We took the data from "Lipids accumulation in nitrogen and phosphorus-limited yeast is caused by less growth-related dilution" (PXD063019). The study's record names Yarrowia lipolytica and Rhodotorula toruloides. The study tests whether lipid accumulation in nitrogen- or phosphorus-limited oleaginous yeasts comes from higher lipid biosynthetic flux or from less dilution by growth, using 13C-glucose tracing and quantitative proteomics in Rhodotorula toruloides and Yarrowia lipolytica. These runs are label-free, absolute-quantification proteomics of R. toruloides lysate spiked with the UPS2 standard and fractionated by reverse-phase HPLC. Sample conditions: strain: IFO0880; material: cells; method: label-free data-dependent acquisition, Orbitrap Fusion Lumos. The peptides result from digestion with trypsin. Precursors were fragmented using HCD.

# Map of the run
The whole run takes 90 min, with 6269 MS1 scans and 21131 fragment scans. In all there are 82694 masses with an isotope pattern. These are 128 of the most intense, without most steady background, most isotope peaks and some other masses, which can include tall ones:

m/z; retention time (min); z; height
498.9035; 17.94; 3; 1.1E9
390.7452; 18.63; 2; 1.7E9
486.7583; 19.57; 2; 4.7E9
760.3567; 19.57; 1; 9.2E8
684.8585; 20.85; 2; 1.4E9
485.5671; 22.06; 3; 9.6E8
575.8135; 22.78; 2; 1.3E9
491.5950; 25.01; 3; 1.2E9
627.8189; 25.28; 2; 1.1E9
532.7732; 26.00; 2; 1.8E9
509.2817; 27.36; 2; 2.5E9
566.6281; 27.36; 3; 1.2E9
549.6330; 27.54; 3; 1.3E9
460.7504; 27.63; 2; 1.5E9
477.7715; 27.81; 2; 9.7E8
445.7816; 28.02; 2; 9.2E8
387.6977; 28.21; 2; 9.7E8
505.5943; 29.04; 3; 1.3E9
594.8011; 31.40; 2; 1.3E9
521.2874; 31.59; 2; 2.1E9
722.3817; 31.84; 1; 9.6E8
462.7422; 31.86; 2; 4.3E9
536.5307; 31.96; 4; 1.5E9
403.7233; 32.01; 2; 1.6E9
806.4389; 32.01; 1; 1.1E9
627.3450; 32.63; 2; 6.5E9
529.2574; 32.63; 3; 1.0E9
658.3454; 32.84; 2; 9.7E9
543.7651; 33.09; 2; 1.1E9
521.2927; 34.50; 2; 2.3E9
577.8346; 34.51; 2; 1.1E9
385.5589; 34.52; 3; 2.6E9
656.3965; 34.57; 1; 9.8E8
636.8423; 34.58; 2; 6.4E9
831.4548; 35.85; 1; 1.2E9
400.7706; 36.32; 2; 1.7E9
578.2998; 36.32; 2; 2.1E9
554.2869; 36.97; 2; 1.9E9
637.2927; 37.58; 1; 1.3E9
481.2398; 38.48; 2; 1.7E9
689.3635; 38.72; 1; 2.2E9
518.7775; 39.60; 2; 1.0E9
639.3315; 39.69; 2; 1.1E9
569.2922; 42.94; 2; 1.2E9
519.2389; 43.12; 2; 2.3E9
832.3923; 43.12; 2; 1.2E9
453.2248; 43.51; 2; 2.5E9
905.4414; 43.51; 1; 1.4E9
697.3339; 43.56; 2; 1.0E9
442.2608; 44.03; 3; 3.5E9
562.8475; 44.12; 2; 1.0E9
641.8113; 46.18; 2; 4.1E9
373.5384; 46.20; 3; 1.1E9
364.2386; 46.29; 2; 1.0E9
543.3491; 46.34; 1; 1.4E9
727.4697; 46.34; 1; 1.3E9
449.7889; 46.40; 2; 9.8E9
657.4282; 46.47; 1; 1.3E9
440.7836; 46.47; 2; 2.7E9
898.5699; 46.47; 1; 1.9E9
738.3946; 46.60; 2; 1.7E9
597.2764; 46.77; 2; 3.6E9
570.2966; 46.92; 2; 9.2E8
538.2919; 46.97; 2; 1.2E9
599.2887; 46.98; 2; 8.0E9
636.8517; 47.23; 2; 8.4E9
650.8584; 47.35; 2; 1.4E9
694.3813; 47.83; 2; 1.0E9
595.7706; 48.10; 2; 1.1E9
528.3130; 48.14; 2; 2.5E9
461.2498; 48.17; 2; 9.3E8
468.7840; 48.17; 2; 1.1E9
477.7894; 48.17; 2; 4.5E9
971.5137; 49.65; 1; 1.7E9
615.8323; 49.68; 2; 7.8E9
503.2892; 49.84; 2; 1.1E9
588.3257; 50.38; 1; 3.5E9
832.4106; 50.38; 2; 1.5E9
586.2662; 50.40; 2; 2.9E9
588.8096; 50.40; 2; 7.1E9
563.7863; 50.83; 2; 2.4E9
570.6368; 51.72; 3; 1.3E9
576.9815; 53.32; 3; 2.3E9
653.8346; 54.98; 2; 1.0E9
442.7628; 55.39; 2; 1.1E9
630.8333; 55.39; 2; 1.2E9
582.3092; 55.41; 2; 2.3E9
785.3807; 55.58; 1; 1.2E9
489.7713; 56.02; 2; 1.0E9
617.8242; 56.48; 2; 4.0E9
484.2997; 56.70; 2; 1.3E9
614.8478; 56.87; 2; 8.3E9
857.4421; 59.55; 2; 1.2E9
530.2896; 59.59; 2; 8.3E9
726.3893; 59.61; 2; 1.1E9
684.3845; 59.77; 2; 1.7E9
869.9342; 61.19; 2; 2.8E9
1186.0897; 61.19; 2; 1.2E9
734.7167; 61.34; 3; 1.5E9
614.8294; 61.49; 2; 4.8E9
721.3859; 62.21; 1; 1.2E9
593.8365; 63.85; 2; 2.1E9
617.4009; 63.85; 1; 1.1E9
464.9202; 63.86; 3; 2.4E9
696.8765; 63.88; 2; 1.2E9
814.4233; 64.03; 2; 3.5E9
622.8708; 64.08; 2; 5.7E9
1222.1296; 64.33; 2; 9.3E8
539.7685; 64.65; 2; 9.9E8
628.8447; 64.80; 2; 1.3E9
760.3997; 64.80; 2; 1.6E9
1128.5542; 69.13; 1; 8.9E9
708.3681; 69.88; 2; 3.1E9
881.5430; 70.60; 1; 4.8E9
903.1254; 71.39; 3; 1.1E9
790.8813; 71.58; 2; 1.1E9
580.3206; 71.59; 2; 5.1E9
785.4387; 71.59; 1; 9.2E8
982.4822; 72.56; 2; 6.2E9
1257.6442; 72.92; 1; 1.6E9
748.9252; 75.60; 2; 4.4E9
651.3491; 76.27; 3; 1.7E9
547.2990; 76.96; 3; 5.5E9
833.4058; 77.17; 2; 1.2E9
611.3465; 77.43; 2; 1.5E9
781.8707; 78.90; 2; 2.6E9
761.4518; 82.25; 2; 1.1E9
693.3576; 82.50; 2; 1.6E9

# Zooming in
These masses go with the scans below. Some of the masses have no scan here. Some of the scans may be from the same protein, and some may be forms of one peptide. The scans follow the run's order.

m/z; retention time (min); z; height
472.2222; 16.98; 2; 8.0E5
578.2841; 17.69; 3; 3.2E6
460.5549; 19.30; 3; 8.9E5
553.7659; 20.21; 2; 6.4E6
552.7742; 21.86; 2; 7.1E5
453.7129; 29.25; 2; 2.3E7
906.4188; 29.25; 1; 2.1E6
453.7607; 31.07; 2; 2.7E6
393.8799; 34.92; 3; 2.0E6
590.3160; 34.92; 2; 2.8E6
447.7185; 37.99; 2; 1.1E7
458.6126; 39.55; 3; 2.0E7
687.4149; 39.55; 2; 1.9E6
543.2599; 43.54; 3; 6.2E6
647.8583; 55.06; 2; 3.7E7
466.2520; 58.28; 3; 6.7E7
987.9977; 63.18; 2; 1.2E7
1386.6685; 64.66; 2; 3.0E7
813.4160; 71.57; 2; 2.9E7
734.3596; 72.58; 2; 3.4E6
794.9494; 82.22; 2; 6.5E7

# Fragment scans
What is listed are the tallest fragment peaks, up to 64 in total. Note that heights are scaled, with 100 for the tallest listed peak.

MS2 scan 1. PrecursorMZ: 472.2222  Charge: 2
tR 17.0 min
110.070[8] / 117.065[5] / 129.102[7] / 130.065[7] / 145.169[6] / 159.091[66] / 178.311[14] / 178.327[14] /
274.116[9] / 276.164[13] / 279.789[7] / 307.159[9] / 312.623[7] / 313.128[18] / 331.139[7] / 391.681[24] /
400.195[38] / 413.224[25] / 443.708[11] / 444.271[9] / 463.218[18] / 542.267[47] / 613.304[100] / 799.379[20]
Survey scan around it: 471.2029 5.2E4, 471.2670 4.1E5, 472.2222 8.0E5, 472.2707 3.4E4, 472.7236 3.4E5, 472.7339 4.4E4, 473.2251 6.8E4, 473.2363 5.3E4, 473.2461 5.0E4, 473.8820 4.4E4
Marked peaks: 276.164 -> y(2) | 413.224 -> y(3) | 542.267 -> y(4) | 613.304 -> y(5) | 307.159 -> y(5)^2 | 799.379 -> y(6) | 400.195 -> y(6)^2 | 443.708 -> y(7)^2 | 331.139 -> b(3) | 391.681 -> y(6)-17^2 | 313.128 -> b(3)-18 | 117.065 -> a(2) | 463.218 -> p-18^2 | 274.116 -> int. SW | 110.070 -> Imm-H | 159.091 -> Imm-W
Likeliest peptide: GSWAEHTR
Posterior probability: 99%
From: BY PROTMAP: gi|342321586|gb|EGU13519.1| Scramblase family protein [Rhodotorula glutinis ATCC 204091] (FGENESH: predicted gene_8.159, A0A0K3CHM0)

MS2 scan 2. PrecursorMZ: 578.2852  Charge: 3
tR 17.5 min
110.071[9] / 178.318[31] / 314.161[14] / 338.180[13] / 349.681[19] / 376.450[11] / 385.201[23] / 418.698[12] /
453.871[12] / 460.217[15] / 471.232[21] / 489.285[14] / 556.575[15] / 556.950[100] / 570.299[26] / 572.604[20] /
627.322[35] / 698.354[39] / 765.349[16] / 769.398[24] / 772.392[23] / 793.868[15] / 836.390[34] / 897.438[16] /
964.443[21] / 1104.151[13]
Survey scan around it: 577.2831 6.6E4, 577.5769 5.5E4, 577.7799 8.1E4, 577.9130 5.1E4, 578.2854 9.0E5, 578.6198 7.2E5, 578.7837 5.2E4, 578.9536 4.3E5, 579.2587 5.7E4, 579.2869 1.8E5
Marked peaks: 489.285 -> y(4) | 765.349 -> y(6) | 836.390 -> y(7) | 418.698 -> y(7)^2 | 964.443 -> y(8) | 471.232 -> b(5) | 570.299 -> b(6) | 627.322 -> b(7) | 314.161 -> b(7)^2 | 698.354 -> b(8) | 349.681 -> b(8)^2 | 769.398 -> b(9) | 385.201 -> b(9)^2 | 897.438 -> b(10) | 793.868 -> b(16)^2 | 772.392 -> y(7)-64 | 556.950 -> p-64^3 | 572.604 -> p-17^3
Likeliest peptide: RAGDAVGAAQAM[+15.9949]EDARK
Posterior probability: 99%
From: Acetyltransferase (FGENESH: predicted gene_10.114, A0A0K3CQF1)

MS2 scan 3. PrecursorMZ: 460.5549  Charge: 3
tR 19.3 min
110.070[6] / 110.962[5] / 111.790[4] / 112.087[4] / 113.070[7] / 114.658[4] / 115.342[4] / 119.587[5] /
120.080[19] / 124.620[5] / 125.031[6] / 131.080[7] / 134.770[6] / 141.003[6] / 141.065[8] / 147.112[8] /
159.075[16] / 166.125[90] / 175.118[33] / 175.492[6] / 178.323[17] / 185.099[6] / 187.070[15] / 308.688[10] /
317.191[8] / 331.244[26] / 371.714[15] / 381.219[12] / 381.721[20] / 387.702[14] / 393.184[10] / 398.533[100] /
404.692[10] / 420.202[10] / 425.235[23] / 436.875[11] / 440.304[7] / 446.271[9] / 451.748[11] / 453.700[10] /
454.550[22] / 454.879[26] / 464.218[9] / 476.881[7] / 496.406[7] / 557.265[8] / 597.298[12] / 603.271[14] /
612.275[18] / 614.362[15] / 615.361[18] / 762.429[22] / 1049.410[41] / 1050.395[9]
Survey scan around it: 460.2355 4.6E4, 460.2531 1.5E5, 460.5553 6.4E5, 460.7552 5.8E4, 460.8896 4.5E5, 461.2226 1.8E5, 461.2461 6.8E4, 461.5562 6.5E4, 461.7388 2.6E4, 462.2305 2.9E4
Marked peaks: none made
Likeliest peptide: no reliable match

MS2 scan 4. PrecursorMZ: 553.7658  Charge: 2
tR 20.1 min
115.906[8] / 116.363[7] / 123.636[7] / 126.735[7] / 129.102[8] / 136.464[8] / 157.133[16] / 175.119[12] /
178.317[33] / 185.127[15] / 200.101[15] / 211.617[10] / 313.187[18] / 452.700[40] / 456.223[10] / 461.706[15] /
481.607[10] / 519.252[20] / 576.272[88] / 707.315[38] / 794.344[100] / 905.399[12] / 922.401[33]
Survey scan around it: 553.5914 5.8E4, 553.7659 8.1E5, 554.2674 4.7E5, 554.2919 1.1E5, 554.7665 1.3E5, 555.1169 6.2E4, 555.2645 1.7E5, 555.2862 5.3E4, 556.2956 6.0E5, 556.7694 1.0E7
Marked peaks: 175.119 -> y(1) | 519.252 -> y(5) | 576.272 -> y(6) | 707.315 -> y(7) | 794.344 -> y(8) | 922.401 -> y(9) | 461.706 -> y(9)^2 | 185.127 -> b(2) | 313.187 -> b(3) | 452.700 -> y(9)-18^2 | 157.133 -> a(2) | 200.101 -> int. AQ
Likeliest peptide: LAQSMGSAADR
Posterior probability: 99%
From: BY PROTMAP: gi|472588705|gb|EMS26177.1| Cohesin loading factor [Rhodosporidium toruloides NP11] gi|647396495|emb|CDR38754.1| RHTO0S03e12904g1_1 [Rhodosporidium toruloides] (FGENESH: predicted gene_17.14, A0A0K3CS24)

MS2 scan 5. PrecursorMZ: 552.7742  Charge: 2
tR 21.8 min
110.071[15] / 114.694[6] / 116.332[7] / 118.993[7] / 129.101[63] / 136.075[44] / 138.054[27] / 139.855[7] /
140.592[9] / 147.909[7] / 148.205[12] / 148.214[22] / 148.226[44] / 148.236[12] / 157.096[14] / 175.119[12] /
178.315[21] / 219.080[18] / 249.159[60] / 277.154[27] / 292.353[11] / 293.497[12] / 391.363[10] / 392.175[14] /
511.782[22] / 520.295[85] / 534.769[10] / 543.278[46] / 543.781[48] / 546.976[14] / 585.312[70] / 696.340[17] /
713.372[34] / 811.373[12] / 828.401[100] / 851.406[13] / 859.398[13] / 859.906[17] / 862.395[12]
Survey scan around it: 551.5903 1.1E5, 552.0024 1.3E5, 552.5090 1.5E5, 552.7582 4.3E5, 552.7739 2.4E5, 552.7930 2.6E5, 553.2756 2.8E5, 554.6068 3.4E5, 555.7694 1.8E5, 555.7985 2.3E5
Marked peaks: 175.119 -> y(1) | 585.312 -> y(5) | 713.372 -> y(6) | 828.401 -> y(7) | 277.154 -> b(2) | 696.340 -> y(6)-17 | 811.373 -> y(7)-17 | 249.159 -> a(2) | 136.075 -> Imm-Y
Likeliest peptide: YLDQPNAQR
Posterior probability: 98%
From: Acetyltransferase (FGENESH: predicted gene_10.114, A0A0K3CQF1)

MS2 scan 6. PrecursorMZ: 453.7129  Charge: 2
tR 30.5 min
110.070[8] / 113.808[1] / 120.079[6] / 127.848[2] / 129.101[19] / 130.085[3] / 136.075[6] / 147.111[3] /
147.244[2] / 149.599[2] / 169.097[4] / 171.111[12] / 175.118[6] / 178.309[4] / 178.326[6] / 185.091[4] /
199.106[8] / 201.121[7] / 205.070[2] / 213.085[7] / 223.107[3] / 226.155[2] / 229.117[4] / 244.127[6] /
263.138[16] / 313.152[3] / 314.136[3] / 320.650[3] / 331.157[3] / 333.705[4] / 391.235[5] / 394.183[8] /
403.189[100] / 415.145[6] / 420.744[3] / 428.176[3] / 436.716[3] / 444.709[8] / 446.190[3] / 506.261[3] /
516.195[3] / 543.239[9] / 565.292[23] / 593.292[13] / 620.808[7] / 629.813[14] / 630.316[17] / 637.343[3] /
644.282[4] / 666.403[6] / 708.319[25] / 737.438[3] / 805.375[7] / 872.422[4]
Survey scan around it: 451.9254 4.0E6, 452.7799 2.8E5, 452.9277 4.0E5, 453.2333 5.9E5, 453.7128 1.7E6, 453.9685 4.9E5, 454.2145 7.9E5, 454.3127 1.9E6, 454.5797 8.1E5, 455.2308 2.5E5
Marked peaks: 263.138 -> y(2) | 391.235 -> y(3) | 506.261 -> y(4) | 593.292 -> y(5) | 708.319 -> y(6) | 805.375 -> y(7) | 403.189 -> y(7)^2 | 199.106 -> b(2) | 314.136 -> b(3) | 516.195 -> b(5) | 644.282 -> b(6) | 394.183 -> y(7)-18^2 | 171.111 -> a(2) | 444.709 -> p-18^2 | 185.091 -> int. PD-28 | 213.085 -> int. PD | 226.155 -> int. KP | 244.127 -> int. DK | 415.145 -> int. PDSD | 446.190 -> int. DSDK | 543.239 -> int. PDSDK | 120.079 -> Imm-F
Likeliest peptide: TPDSDKPF
Posterior probability: 99%
From: Ubiquinol-cytochrome-c reductase complex subunit (QCR10)-domain containing protein (AAT19DRAFT_13608, A0A2T0AC13)

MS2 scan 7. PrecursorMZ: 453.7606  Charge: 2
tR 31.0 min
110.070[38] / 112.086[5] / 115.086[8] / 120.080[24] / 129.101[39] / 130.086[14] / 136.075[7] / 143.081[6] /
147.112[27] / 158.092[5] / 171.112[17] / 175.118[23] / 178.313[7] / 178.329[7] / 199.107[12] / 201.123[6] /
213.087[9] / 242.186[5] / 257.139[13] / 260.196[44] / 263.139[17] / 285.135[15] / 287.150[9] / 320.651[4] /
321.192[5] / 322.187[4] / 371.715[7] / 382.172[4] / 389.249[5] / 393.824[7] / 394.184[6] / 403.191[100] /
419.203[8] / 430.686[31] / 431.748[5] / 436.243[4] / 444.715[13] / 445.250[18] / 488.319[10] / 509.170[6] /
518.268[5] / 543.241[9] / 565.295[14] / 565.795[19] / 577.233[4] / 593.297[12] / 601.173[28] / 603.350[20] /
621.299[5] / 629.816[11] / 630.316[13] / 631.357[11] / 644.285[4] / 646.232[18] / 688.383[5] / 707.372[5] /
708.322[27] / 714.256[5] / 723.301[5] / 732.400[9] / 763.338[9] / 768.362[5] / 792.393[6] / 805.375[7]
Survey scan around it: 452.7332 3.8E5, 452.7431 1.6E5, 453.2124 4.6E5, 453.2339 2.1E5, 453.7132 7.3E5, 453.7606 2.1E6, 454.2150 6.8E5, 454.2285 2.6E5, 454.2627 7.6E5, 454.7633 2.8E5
Marked peaks: 175.118 -> y(1) | 389.249 -> y(3) | 488.319 -> y(4) | 603.350 -> y(5) | 419.203 -> b(3) | 518.268 -> b(4) | 631.357 -> b(5) | 732.400 -> b(6) | 158.092 -> y(1)-17 | 371.715 -> y(6)-17^2 | 287.150 -> b(2)-17 | 445.250 -> p-17^2 | 112.086 -> Imm-R-17 | 120.080 -> Imm-F
Likeliest peptide: FRDVLTR
Posterior probability: 65%
From: Acetyltransferase (FGENESH: predicted gene_10.114, A0A0K3CQF1), if the peptide is right

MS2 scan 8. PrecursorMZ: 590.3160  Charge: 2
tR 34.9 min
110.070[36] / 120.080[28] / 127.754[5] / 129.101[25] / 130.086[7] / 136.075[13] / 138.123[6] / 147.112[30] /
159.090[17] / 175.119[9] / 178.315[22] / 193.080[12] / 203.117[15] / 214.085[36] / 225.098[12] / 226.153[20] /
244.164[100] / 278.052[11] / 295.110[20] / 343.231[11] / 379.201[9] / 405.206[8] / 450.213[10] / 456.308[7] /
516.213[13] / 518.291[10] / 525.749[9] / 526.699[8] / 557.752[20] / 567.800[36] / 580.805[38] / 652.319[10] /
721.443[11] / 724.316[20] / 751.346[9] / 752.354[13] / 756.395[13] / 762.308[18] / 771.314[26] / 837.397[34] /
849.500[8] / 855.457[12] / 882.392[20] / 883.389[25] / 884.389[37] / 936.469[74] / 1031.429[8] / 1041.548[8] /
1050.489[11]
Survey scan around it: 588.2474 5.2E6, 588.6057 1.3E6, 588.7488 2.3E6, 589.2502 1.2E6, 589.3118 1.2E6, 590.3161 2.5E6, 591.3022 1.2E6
Marked peaks: 147.112 -> y(1) | 244.164 -> y(2) | 343.231 -> y(3) | 721.443 -> y(6) | 849.500 -> y(7) | 518.291 -> y(8)^2 | 724.316 -> b(6) | 837.397 -> b(7) | 936.469 -> b(8) | 129.101 -> y(1)-18 | 130.086 -> y(1)-17 | 226.153 -> y(2)-18 | 110.070 -> Imm-H | 159.090 -> Imm-W
Likeliest peptide: SGWQHQLVPK
Posterior probability: 99%
From: Proteasome subunit alpha type (RHTO0S_04e07844g, A0A061AR97)

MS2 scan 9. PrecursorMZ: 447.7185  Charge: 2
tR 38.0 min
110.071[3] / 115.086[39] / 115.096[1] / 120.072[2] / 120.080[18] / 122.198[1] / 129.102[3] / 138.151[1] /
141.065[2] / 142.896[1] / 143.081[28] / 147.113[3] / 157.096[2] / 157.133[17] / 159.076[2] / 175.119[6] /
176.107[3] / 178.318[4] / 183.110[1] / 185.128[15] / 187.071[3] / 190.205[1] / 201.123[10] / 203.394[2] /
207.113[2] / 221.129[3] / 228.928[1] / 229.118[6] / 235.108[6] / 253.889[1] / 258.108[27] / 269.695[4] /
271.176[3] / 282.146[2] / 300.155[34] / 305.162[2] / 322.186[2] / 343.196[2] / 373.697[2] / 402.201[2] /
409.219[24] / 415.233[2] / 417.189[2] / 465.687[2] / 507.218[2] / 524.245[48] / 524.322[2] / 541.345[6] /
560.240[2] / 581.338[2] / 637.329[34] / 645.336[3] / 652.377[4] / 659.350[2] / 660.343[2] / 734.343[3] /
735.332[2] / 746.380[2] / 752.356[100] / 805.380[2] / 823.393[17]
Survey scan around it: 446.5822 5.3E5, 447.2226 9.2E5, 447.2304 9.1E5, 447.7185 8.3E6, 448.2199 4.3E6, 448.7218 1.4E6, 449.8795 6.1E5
Marked peaks: 175.119 -> y(1) | 322.186 -> y(2) | 409.219 -> y(3) | 524.245 -> y(4) | 637.329 -> y(5) | 752.356 -> y(6) | 823.393 -> y(7) | 143.081 -> b(2) | 258.108 -> b(3) | 305.162 -> y(2)-17 | 507.218 -> y(4)-17 | 734.343 -> y(6)-18 | 735.332 -> y(6)-17 | 805.380 -> y(7)-18 | 115.086 -> a(2) | 159.076 -> int. AD-28 | 187.071 -> int. AD | 201.123 -> int. DL-28 | 207.113 -> int. SF-28 | 229.118 -> int. DL | 235.108 -> int. SF | 300.155 -> int. ADL | 120.080 -> Imm-F
Likeliest peptide: AADLDSFR
Posterior probability: 99%
From: Acetyltransferase (FGENESH: predicted gene_10.114, A0A0K3CQF1)

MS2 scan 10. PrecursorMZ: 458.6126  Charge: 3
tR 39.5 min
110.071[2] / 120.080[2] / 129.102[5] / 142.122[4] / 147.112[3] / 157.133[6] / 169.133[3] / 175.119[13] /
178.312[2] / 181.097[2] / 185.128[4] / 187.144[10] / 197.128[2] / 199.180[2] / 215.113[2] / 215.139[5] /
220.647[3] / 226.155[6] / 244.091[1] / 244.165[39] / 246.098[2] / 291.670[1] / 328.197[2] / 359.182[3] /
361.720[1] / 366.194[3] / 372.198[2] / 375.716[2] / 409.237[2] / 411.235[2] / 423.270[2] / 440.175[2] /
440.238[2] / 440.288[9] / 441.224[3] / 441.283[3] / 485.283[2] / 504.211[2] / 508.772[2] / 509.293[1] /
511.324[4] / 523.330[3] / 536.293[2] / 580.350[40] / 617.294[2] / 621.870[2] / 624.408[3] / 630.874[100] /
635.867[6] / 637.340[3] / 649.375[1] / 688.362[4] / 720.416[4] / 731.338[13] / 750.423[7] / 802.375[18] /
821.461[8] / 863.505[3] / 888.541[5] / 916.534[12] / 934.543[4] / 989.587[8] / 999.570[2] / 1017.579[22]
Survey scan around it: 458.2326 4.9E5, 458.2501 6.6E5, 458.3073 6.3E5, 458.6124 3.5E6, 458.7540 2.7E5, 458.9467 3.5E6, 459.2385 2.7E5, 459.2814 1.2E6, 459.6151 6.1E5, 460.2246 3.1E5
Marked peaks: 147.112 -> y(1) | 244.165 -> y(2) | 440.288 -> y(4) | 220.647 -> y(4)^2 | 511.324 -> y(5) | 624.408 -> y(6) | 523.330 -> y(10)^2 | 580.350 -> y(11)^2 | 630.874 -> y(12)^2 | 215.139 -> b(2) | 485.283 -> b(4) | 291.670 -> b(5)^2 | 750.423 -> b(7) | 375.716 -> b(7)^2 | 863.505 -> b(8) | 934.543 -> b(9) | 129.102 -> y(1)-18 | 226.155 -> y(2)-18 | 621.870 -> y(12)-18^2 | 197.128 -> b(2)-18 | 916.534 -> b(9)-18 | 187.144 -> a(2) | 157.133 -> int. AL-28 | 185.128 -> int. AL | 372.198 -> int. TNR
Likeliest peptide: ITNRPPALAPVPK
Posterior probability: 99%
From: Ribosome biogenesis protein Noc4 (FGENESH: predicted gene_2.231, A0A0K3CDE7)

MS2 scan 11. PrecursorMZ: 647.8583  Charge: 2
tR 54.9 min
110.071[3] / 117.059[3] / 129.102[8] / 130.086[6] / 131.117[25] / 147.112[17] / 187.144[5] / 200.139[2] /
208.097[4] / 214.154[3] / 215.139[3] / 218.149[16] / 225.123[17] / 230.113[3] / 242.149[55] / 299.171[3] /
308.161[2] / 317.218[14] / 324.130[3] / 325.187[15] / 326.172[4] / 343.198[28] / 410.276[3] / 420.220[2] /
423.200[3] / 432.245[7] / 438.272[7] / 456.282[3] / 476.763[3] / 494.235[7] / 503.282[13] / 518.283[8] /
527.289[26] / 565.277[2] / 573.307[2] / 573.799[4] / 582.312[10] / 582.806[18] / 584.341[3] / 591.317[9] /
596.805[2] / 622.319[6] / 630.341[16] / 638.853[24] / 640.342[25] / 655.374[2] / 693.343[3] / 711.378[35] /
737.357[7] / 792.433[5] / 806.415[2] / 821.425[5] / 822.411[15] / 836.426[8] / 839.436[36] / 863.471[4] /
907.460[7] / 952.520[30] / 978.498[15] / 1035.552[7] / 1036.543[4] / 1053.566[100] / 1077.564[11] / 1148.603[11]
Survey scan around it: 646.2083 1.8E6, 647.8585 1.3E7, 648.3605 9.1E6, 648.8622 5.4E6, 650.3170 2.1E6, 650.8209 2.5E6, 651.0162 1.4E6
Marked peaks: 147.112 -> y(1) | 218.149 -> y(2) | 317.218 -> y(3) | 432.245 -> y(4) | 503.282 -> y(5) | 640.342 -> y(6) | 711.378 -> y(7) | 839.436 -> y(8) | 420.220 -> y(8)^2 | 952.520 -> y(9) | 476.763 -> y(9)^2 | 1053.566 -> y(10) | 527.289 -> y(10)^2 | 591.317 -> y(11)^2 | 242.149 -> b(2) | 343.198 -> b(3) | 456.282 -> b(4) | 584.341 -> b(5) | 655.374 -> b(6) | 792.433 -> b(7) | 863.471 -> b(8) | 978.498 -> b(9) | 1077.564 -> b(10) | 1148.603 -> b(11) | 129.102 -> y(1)-18 | 130.086 -> y(1)-17 | 200.139 -> y(2)-18 | 821.425 -> y(8)-18 | 822.411 -> y(8)-17 | 1035.552 -> y(10)-18 | 1036.543 -> y(10)-17 | 518.283 -> y(10)-18^2 | 582.312 -> y(11)-18^2 | 582.806 -> y(11)-17^2 | 225.123 -> b(2)-17 | 325.187 -> b(3)-18 | 326.172 -> b(3)-17 | 438.272 -> b(4)-18 | 214.154 -> a(2) | 638.853 -> p-18^2 | 187.144 -> int. TL-28 | 215.139 -> int. TL | 230.113 -> int. QT | 324.130 -> int. HAD | 423.200 -> int. HADV | 110.071 -> Imm-H
Likeliest peptide: LQTLQAHADVAK
Posterior probability: 99%
From: RHTO0S09e01420g1_1 (RHTO0S_09e01420g, A0A061B336)

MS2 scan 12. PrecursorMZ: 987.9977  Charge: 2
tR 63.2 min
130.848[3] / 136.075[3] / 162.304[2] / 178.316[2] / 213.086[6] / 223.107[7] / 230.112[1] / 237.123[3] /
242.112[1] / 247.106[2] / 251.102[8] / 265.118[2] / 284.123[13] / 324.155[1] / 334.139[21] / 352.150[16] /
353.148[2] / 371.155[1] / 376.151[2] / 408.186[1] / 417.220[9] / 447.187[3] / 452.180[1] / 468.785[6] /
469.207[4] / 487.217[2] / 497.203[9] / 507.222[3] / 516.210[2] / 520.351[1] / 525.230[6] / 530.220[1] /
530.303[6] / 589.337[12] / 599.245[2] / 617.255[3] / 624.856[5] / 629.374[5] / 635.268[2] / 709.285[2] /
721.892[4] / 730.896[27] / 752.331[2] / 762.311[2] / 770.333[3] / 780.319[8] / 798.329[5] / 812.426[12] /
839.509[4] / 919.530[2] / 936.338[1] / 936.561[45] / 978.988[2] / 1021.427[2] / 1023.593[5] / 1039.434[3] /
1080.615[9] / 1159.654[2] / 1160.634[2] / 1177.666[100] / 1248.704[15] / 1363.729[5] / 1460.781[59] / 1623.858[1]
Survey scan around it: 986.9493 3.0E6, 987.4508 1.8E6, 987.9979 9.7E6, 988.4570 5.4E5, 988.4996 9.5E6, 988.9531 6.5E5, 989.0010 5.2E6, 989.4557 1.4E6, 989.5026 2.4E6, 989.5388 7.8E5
Marked peaks: 417.220 -> y(4) | 530.303 -> y(5) | 629.374 -> y(6) | 839.509 -> y(8) | 936.561 -> y(9) | 468.785 -> y(9)^2 | 1023.593 -> y(10) | 1080.615 -> y(11) | 1177.666 -> y(12) | 589.337 -> y(12)^2 | 1248.704 -> y(13) | 624.856 -> y(13)^2 | 1363.729 -> y(14) | 1460.781 -> y(15) | 730.896 -> y(15)^2 | 1623.858 -> y(16) | 812.426 -> y(16)^2 | 251.102 -> b(2) | 352.150 -> b(3) | 798.329 -> b(7) | 1039.434 -> b(10) | 919.530 -> y(9)-17 | 1159.654 -> y(12)-18 | 1160.634 -> y(12)-17 | 721.892 -> y(15)-18^2 | 334.139 -> b(3)-18 | 497.203 -> b(4)-18 | 709.285 -> b(6)-18 | 780.319 -> b(7)-18 | 1021.427 -> b(10)-18 | 223.107 -> a(2) | 324.155 -> a(3) | 770.333 -> a(7) | 978.988 -> p-18^2 | 213.086 -> int. PD | 237.123 -> int. YT-28 | 242.112 -> int. PGS | 247.106 -> int. YT-18 | 265.118 -> int. YT | 284.123 -> int. PDA | 376.151 -> int. YPD | 447.187 -> int. YPDA | 520.351 -> int. PPIVI | 525.230 -> int. YTYP | 136.075 -> Imm-Y
Likeliest peptide: SYTYPDAPGSPPIVIGNAR
Posterior probability: 99%
From: BY PROTMAP: gi|472588705|gb|EMS26177.1| Cohesin loading factor [Rhodosporidium toruloides NP11] gi|647396495|emb|CDR38754.1| RHTO0S03e12904g1_1 [Rhodosporidium toruloides] (FGENESH: predicted gene_17.14, A0A0K3CS24)

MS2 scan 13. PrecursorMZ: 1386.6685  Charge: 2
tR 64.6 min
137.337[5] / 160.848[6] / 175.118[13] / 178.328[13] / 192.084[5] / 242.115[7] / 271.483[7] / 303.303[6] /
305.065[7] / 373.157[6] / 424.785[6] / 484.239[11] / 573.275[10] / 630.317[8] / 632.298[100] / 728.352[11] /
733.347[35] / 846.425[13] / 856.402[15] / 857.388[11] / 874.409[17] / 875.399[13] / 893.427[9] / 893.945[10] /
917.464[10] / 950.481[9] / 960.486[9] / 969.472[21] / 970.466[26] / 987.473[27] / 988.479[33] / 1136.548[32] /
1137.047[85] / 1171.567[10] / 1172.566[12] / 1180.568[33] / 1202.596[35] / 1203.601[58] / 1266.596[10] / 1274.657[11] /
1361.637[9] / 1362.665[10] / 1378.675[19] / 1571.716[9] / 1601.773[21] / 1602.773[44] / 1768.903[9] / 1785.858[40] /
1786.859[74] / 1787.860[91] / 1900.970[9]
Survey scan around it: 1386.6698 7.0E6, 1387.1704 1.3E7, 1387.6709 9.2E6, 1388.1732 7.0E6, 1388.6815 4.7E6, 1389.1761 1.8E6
Marked peaks: 175.118 -> y(1) | 632.298 -> y(6) | 733.347 -> y(7) | 846.425 -> y(8) | 917.464 -> y(9) | 1202.596 -> y(12) | 1601.773 -> y(17) | 1785.858 -> y(19) | 893.427 -> y(19)^2 | 874.409 -> b(9) | 987.473 -> b(10) | 1171.567 -> b(12) | 484.239 -> b(5)-18 | 969.472 -> b(10)-18 | 242.115 -> int. PSG | 988.479 -> b(10) iso1 | 1172.566 -> b(12) iso1 | 1786.859 -> y(19) iso1 | 1787.860 -> y(19) iso2
Likeliest peptide: LEATSPSGMLPSPGSSAPSTALTPSSADR
Posterior probability: 90%
From: BY PROTMAP: gi|342321586|gb|EGU13519.1| Scramblase family protein [Rhodotorula glutinis ATCC 204091] (FGENESH: predicted gene_8.159, A0A0K3CHM0)

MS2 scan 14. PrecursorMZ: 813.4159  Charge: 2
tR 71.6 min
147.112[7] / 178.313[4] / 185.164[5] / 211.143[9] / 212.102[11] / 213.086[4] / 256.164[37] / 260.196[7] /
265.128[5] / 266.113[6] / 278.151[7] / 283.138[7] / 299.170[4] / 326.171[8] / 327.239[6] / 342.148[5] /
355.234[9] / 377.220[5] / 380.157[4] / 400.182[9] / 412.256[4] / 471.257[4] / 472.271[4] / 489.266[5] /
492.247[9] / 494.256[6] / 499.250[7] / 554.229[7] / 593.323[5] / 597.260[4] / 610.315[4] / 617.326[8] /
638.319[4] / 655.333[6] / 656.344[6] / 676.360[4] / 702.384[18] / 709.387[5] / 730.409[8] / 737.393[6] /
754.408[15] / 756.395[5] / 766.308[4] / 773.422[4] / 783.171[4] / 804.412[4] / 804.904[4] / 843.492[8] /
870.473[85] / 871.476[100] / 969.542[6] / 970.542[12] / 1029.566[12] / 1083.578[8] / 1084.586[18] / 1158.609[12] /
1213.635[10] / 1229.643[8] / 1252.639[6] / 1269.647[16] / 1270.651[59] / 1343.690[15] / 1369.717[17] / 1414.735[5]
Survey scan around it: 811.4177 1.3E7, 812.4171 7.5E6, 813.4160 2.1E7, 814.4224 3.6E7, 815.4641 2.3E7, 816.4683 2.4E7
Marked peaks: 147.112 -> y(1) | 489.266 -> y(5) | 617.326 -> y(6) | 730.409 -> y(7) | 843.492 -> y(8) | 1029.566 -> y(9) | 1158.609 -> y(10) | 1229.643 -> y(11) | 1343.690 -> y(12) | 1414.735 -> y(13) | 756.395 -> y(14)^2 | 212.102 -> b(2) | 283.138 -> b(3) | 597.260 -> b(6) | 471.257 -> y(5)-18 | 265.128 -> b(3)-18 | 266.113 -> b(3)-17 | 380.157 -> b(4)-17 | 766.308 -> b(7)-17 | 804.412 -> p-18^2 | 804.904 -> p-17^2 | 355.234 -> int. LLQ | 400.182 -> int. QAAE
Likeliest peptide: NPANAEWLLQAAEAK
Posterior probability: 99%
From: Acetyltransferase (FGENESH: predicted gene_10.114, A0A0K3CQF1)

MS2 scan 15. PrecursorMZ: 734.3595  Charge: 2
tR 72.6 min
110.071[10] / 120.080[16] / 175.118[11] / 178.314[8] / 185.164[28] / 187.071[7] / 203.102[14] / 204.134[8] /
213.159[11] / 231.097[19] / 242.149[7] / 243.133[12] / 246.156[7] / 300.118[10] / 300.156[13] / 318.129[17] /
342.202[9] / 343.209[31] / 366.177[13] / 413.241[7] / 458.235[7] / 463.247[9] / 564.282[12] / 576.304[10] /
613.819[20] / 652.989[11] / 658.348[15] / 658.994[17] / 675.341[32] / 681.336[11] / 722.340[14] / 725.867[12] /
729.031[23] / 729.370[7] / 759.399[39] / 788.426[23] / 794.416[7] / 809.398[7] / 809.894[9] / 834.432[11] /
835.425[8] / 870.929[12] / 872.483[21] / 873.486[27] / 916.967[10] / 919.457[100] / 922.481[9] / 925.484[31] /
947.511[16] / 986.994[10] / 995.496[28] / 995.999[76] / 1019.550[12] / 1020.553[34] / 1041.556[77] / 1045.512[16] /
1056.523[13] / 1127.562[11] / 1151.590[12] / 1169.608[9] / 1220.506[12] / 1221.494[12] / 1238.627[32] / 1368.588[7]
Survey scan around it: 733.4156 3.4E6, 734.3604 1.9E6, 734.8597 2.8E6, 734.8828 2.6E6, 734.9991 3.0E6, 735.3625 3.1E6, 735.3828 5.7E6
Marked peaks: 175.118 -> y(1) | 246.156 -> y(2) | 343.209 -> y(3) | 458.235 -> y(4) | 658.348 -> y(6) | 759.399 -> y(7) | 872.483 -> y(8) | 1019.550 -> y(9) | 231.097 -> b(2) | 318.129 -> b(3) | 300.118 -> b(3)-18 | 203.102 -> a(2) | 120.080 -> Imm-F
Likeliest peptide: TESMFLTSLDPAR
Posterior probability: 99%
From: Ribosome biogenesis protein Noc4 (FGENESH: predicted gene_2.231, A0A0K3CDE7)

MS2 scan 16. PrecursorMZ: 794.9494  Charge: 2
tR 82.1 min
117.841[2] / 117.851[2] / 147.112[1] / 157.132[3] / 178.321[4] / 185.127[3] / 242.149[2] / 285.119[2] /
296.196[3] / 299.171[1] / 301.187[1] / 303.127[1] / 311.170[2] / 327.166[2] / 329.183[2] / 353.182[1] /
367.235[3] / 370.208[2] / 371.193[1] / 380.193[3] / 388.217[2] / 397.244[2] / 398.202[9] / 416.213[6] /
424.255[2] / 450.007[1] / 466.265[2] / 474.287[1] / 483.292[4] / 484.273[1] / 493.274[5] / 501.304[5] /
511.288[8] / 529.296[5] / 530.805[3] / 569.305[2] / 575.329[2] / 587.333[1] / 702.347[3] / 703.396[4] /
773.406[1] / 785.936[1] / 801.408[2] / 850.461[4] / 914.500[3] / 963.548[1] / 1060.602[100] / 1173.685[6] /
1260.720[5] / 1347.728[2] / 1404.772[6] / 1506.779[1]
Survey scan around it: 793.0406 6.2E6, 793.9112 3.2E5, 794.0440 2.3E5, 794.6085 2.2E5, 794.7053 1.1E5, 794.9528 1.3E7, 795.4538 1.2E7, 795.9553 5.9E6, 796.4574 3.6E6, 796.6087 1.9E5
Marked peaks: 147.112 -> y(1) | 474.287 -> y(4) | 703.396 -> y(6) | 850.461 -> y(7) | 963.548 -> y(8) | 1060.602 -> y(9) | 530.805 -> y(9)^2 | 1173.685 -> y(10) | 1260.720 -> y(11) | 1404.772 -> y(13) | 185.127 -> b(2) | 242.149 -> b(3) | 329.183 -> b(4) | 416.213 -> b(5) | 529.296 -> b(6) | 311.170 -> b(4)-18 | 398.202 -> b(5)-18 | 511.288 -> b(6)-18 | 157.132 -> a(2) | 301.187 -> a(4) | 388.217 -> a(5) | 501.304 -> a(6) | 785.936 -> p-18^2 | 303.127 -> int. AGSS | 702.347 -> int. PLFQTD
Likeliest peptide: LAGSSIPLFQTDVLK
Posterior probability: 99%
From: Ubiquinol-cytochrome-c reductase complex subunit (QCR10)-domain containing protein (AAT19DRAFT_13608, A0A2T0AC13)

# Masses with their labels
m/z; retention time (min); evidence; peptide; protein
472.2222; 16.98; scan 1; GSWAEHTR; BY PROTMAP: gi|342321586|gb|EGU13519.1| Scramblase family protein [Rhodotorula glutinis ATCC 204091] (A0A0K3CHM0)
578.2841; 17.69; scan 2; RAGDAVGAAQAM[+15.9949]EDARK; Acetyltransferase (A0A0K3CQF1)
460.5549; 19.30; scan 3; unlabelled; -
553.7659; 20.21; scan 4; LAQSMGSAADR; BY PROTMAP: gi|472588705|gb|EMS26177.1| Cohesin loading factor [Rhodosporidium toruloides NP11] gi|647396495|emb|CDR38754.1| RHTO0S03e12904g1_1 [Rhodosporidium toruloides] (A0A0K3CS24)
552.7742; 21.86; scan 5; YLDQPNAQR; Acetyltransferase (A0A0K3CQF1)
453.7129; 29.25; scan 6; TPDSDKPF; Ubiquinol-cytochrome-c reductase complex subunit (QCR10)-domain containing protein (A0A2T0AC13)
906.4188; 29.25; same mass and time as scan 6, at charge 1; TPDSDKPF; Ubiquinol-cytochrome-c reductase complex subunit (QCR10)-domain containing protein (A0A2T0AC13)
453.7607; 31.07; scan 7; FRDVLTR (uncertain); Acetyltransferase (A0A0K3CQF1), if the peptide is right
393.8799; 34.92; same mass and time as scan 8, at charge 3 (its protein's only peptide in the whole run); SGWQHQLVPK; Proteasome subunit alpha type (A0A061AR97) (rests on one peptide)
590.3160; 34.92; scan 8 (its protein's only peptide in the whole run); SGWQHQLVPK; Proteasome subunit alpha type (A0A061AR97) (rests on one peptide)
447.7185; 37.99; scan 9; AADLDSFR; Acetyltransferase (A0A0K3CQF1)
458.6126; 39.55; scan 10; ITNRPPALAPVPK; Ribosome biogenesis protein Noc4 (A0A0K3CDE7)
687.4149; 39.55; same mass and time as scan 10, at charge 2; ITNRPPALAPVPK; Ribosome biogenesis protein Noc4 (A0A0K3CDE7)
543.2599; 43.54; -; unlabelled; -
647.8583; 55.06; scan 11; LQTLQAHADVAK; RHTO0S09e01420g1_1 (A0A061B336)
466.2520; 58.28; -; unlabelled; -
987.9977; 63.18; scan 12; SYTYPDAPGSPPIVIGNAR; BY PROTMAP: gi|472588705|gb|EMS26177.1| Cohesin loading factor [Rhodosporidium toruloides NP11] gi|647396495|emb|CDR38754.1| RHTO0S03e12904g1_1 [Rhodosporidium toruloides] (A0A0K3CS24)
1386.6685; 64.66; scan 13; LEATSPSGMLPSPGSSAPSTALTPSSADR; BY PROTMAP: gi|342321586|gb|EGU13519.1| Scramblase family protein [Rhodotorula glutinis ATCC 204091] (A0A0K3CHM0)
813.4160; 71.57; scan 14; NPANAEWLLQAAEAK; Acetyltransferase (A0A0K3CQF1)
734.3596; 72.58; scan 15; TESMFLTSLDPAR; Ribosome biogenesis protein Noc4 (A0A0K3CDE7)
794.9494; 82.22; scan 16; LAGSSIPLFQTDVLK; Ubiquinol-cytochrome-c reductase complex subunit (QCR10)-domain containing protein (A0A2T0AC13)

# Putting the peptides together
- Scans 1 and 13: 2 peptides of BY PROTMAP: gi|342321586|gb|EGU13519.1| Scramblase family protein [Rhodotorula glutinis ATCC 204091] (FGENESH: predicted gene_8.159, A0A0K3CHM0). These scans cover residues 104-111 and 338-366 of its 545 residues.
- Scans 2, 5, 9 and 14: 4 peptides of Acetyltransferase (FGENESH: predicted gene_10.114, A0A0K3CQF1). These scans cover residues 37-45, 465-481, 843-857 and 902-909 of its 948 residues. Scan 7 may belong here too.
- Scans 4 and 12: 2 peptides of BY PROTMAP: gi|472588705|gb|EMS26177.1| Cohesin loading factor [Rhodosporidium toruloides NP11] gi|647396495|emb|CDR38754.1| RHTO0S03e12904g1_1 [Rhodosporidium toruloides] (FGENESH: predicted gene_17.14, A0A0K3CS24). These scans cover residues 665-694 of its 754 residues.
- Scans 6 and 16: 2 peptides of Ubiquinol-cytochrome-c reductase complex subunit (QCR10)-domain containing protein (AAT19DRAFT_13608, A0A2T0AC13). These scans cover residues 76-90 and 103-110 of its 110 residues.
- Scans 10 and 15: 2 peptides of Ribosome biogenesis protein Noc4 (FGENESH: predicted gene_2.231, A0A0K3CDE7). These scans cover residues 172-184 and 596-608 of its 647 residues.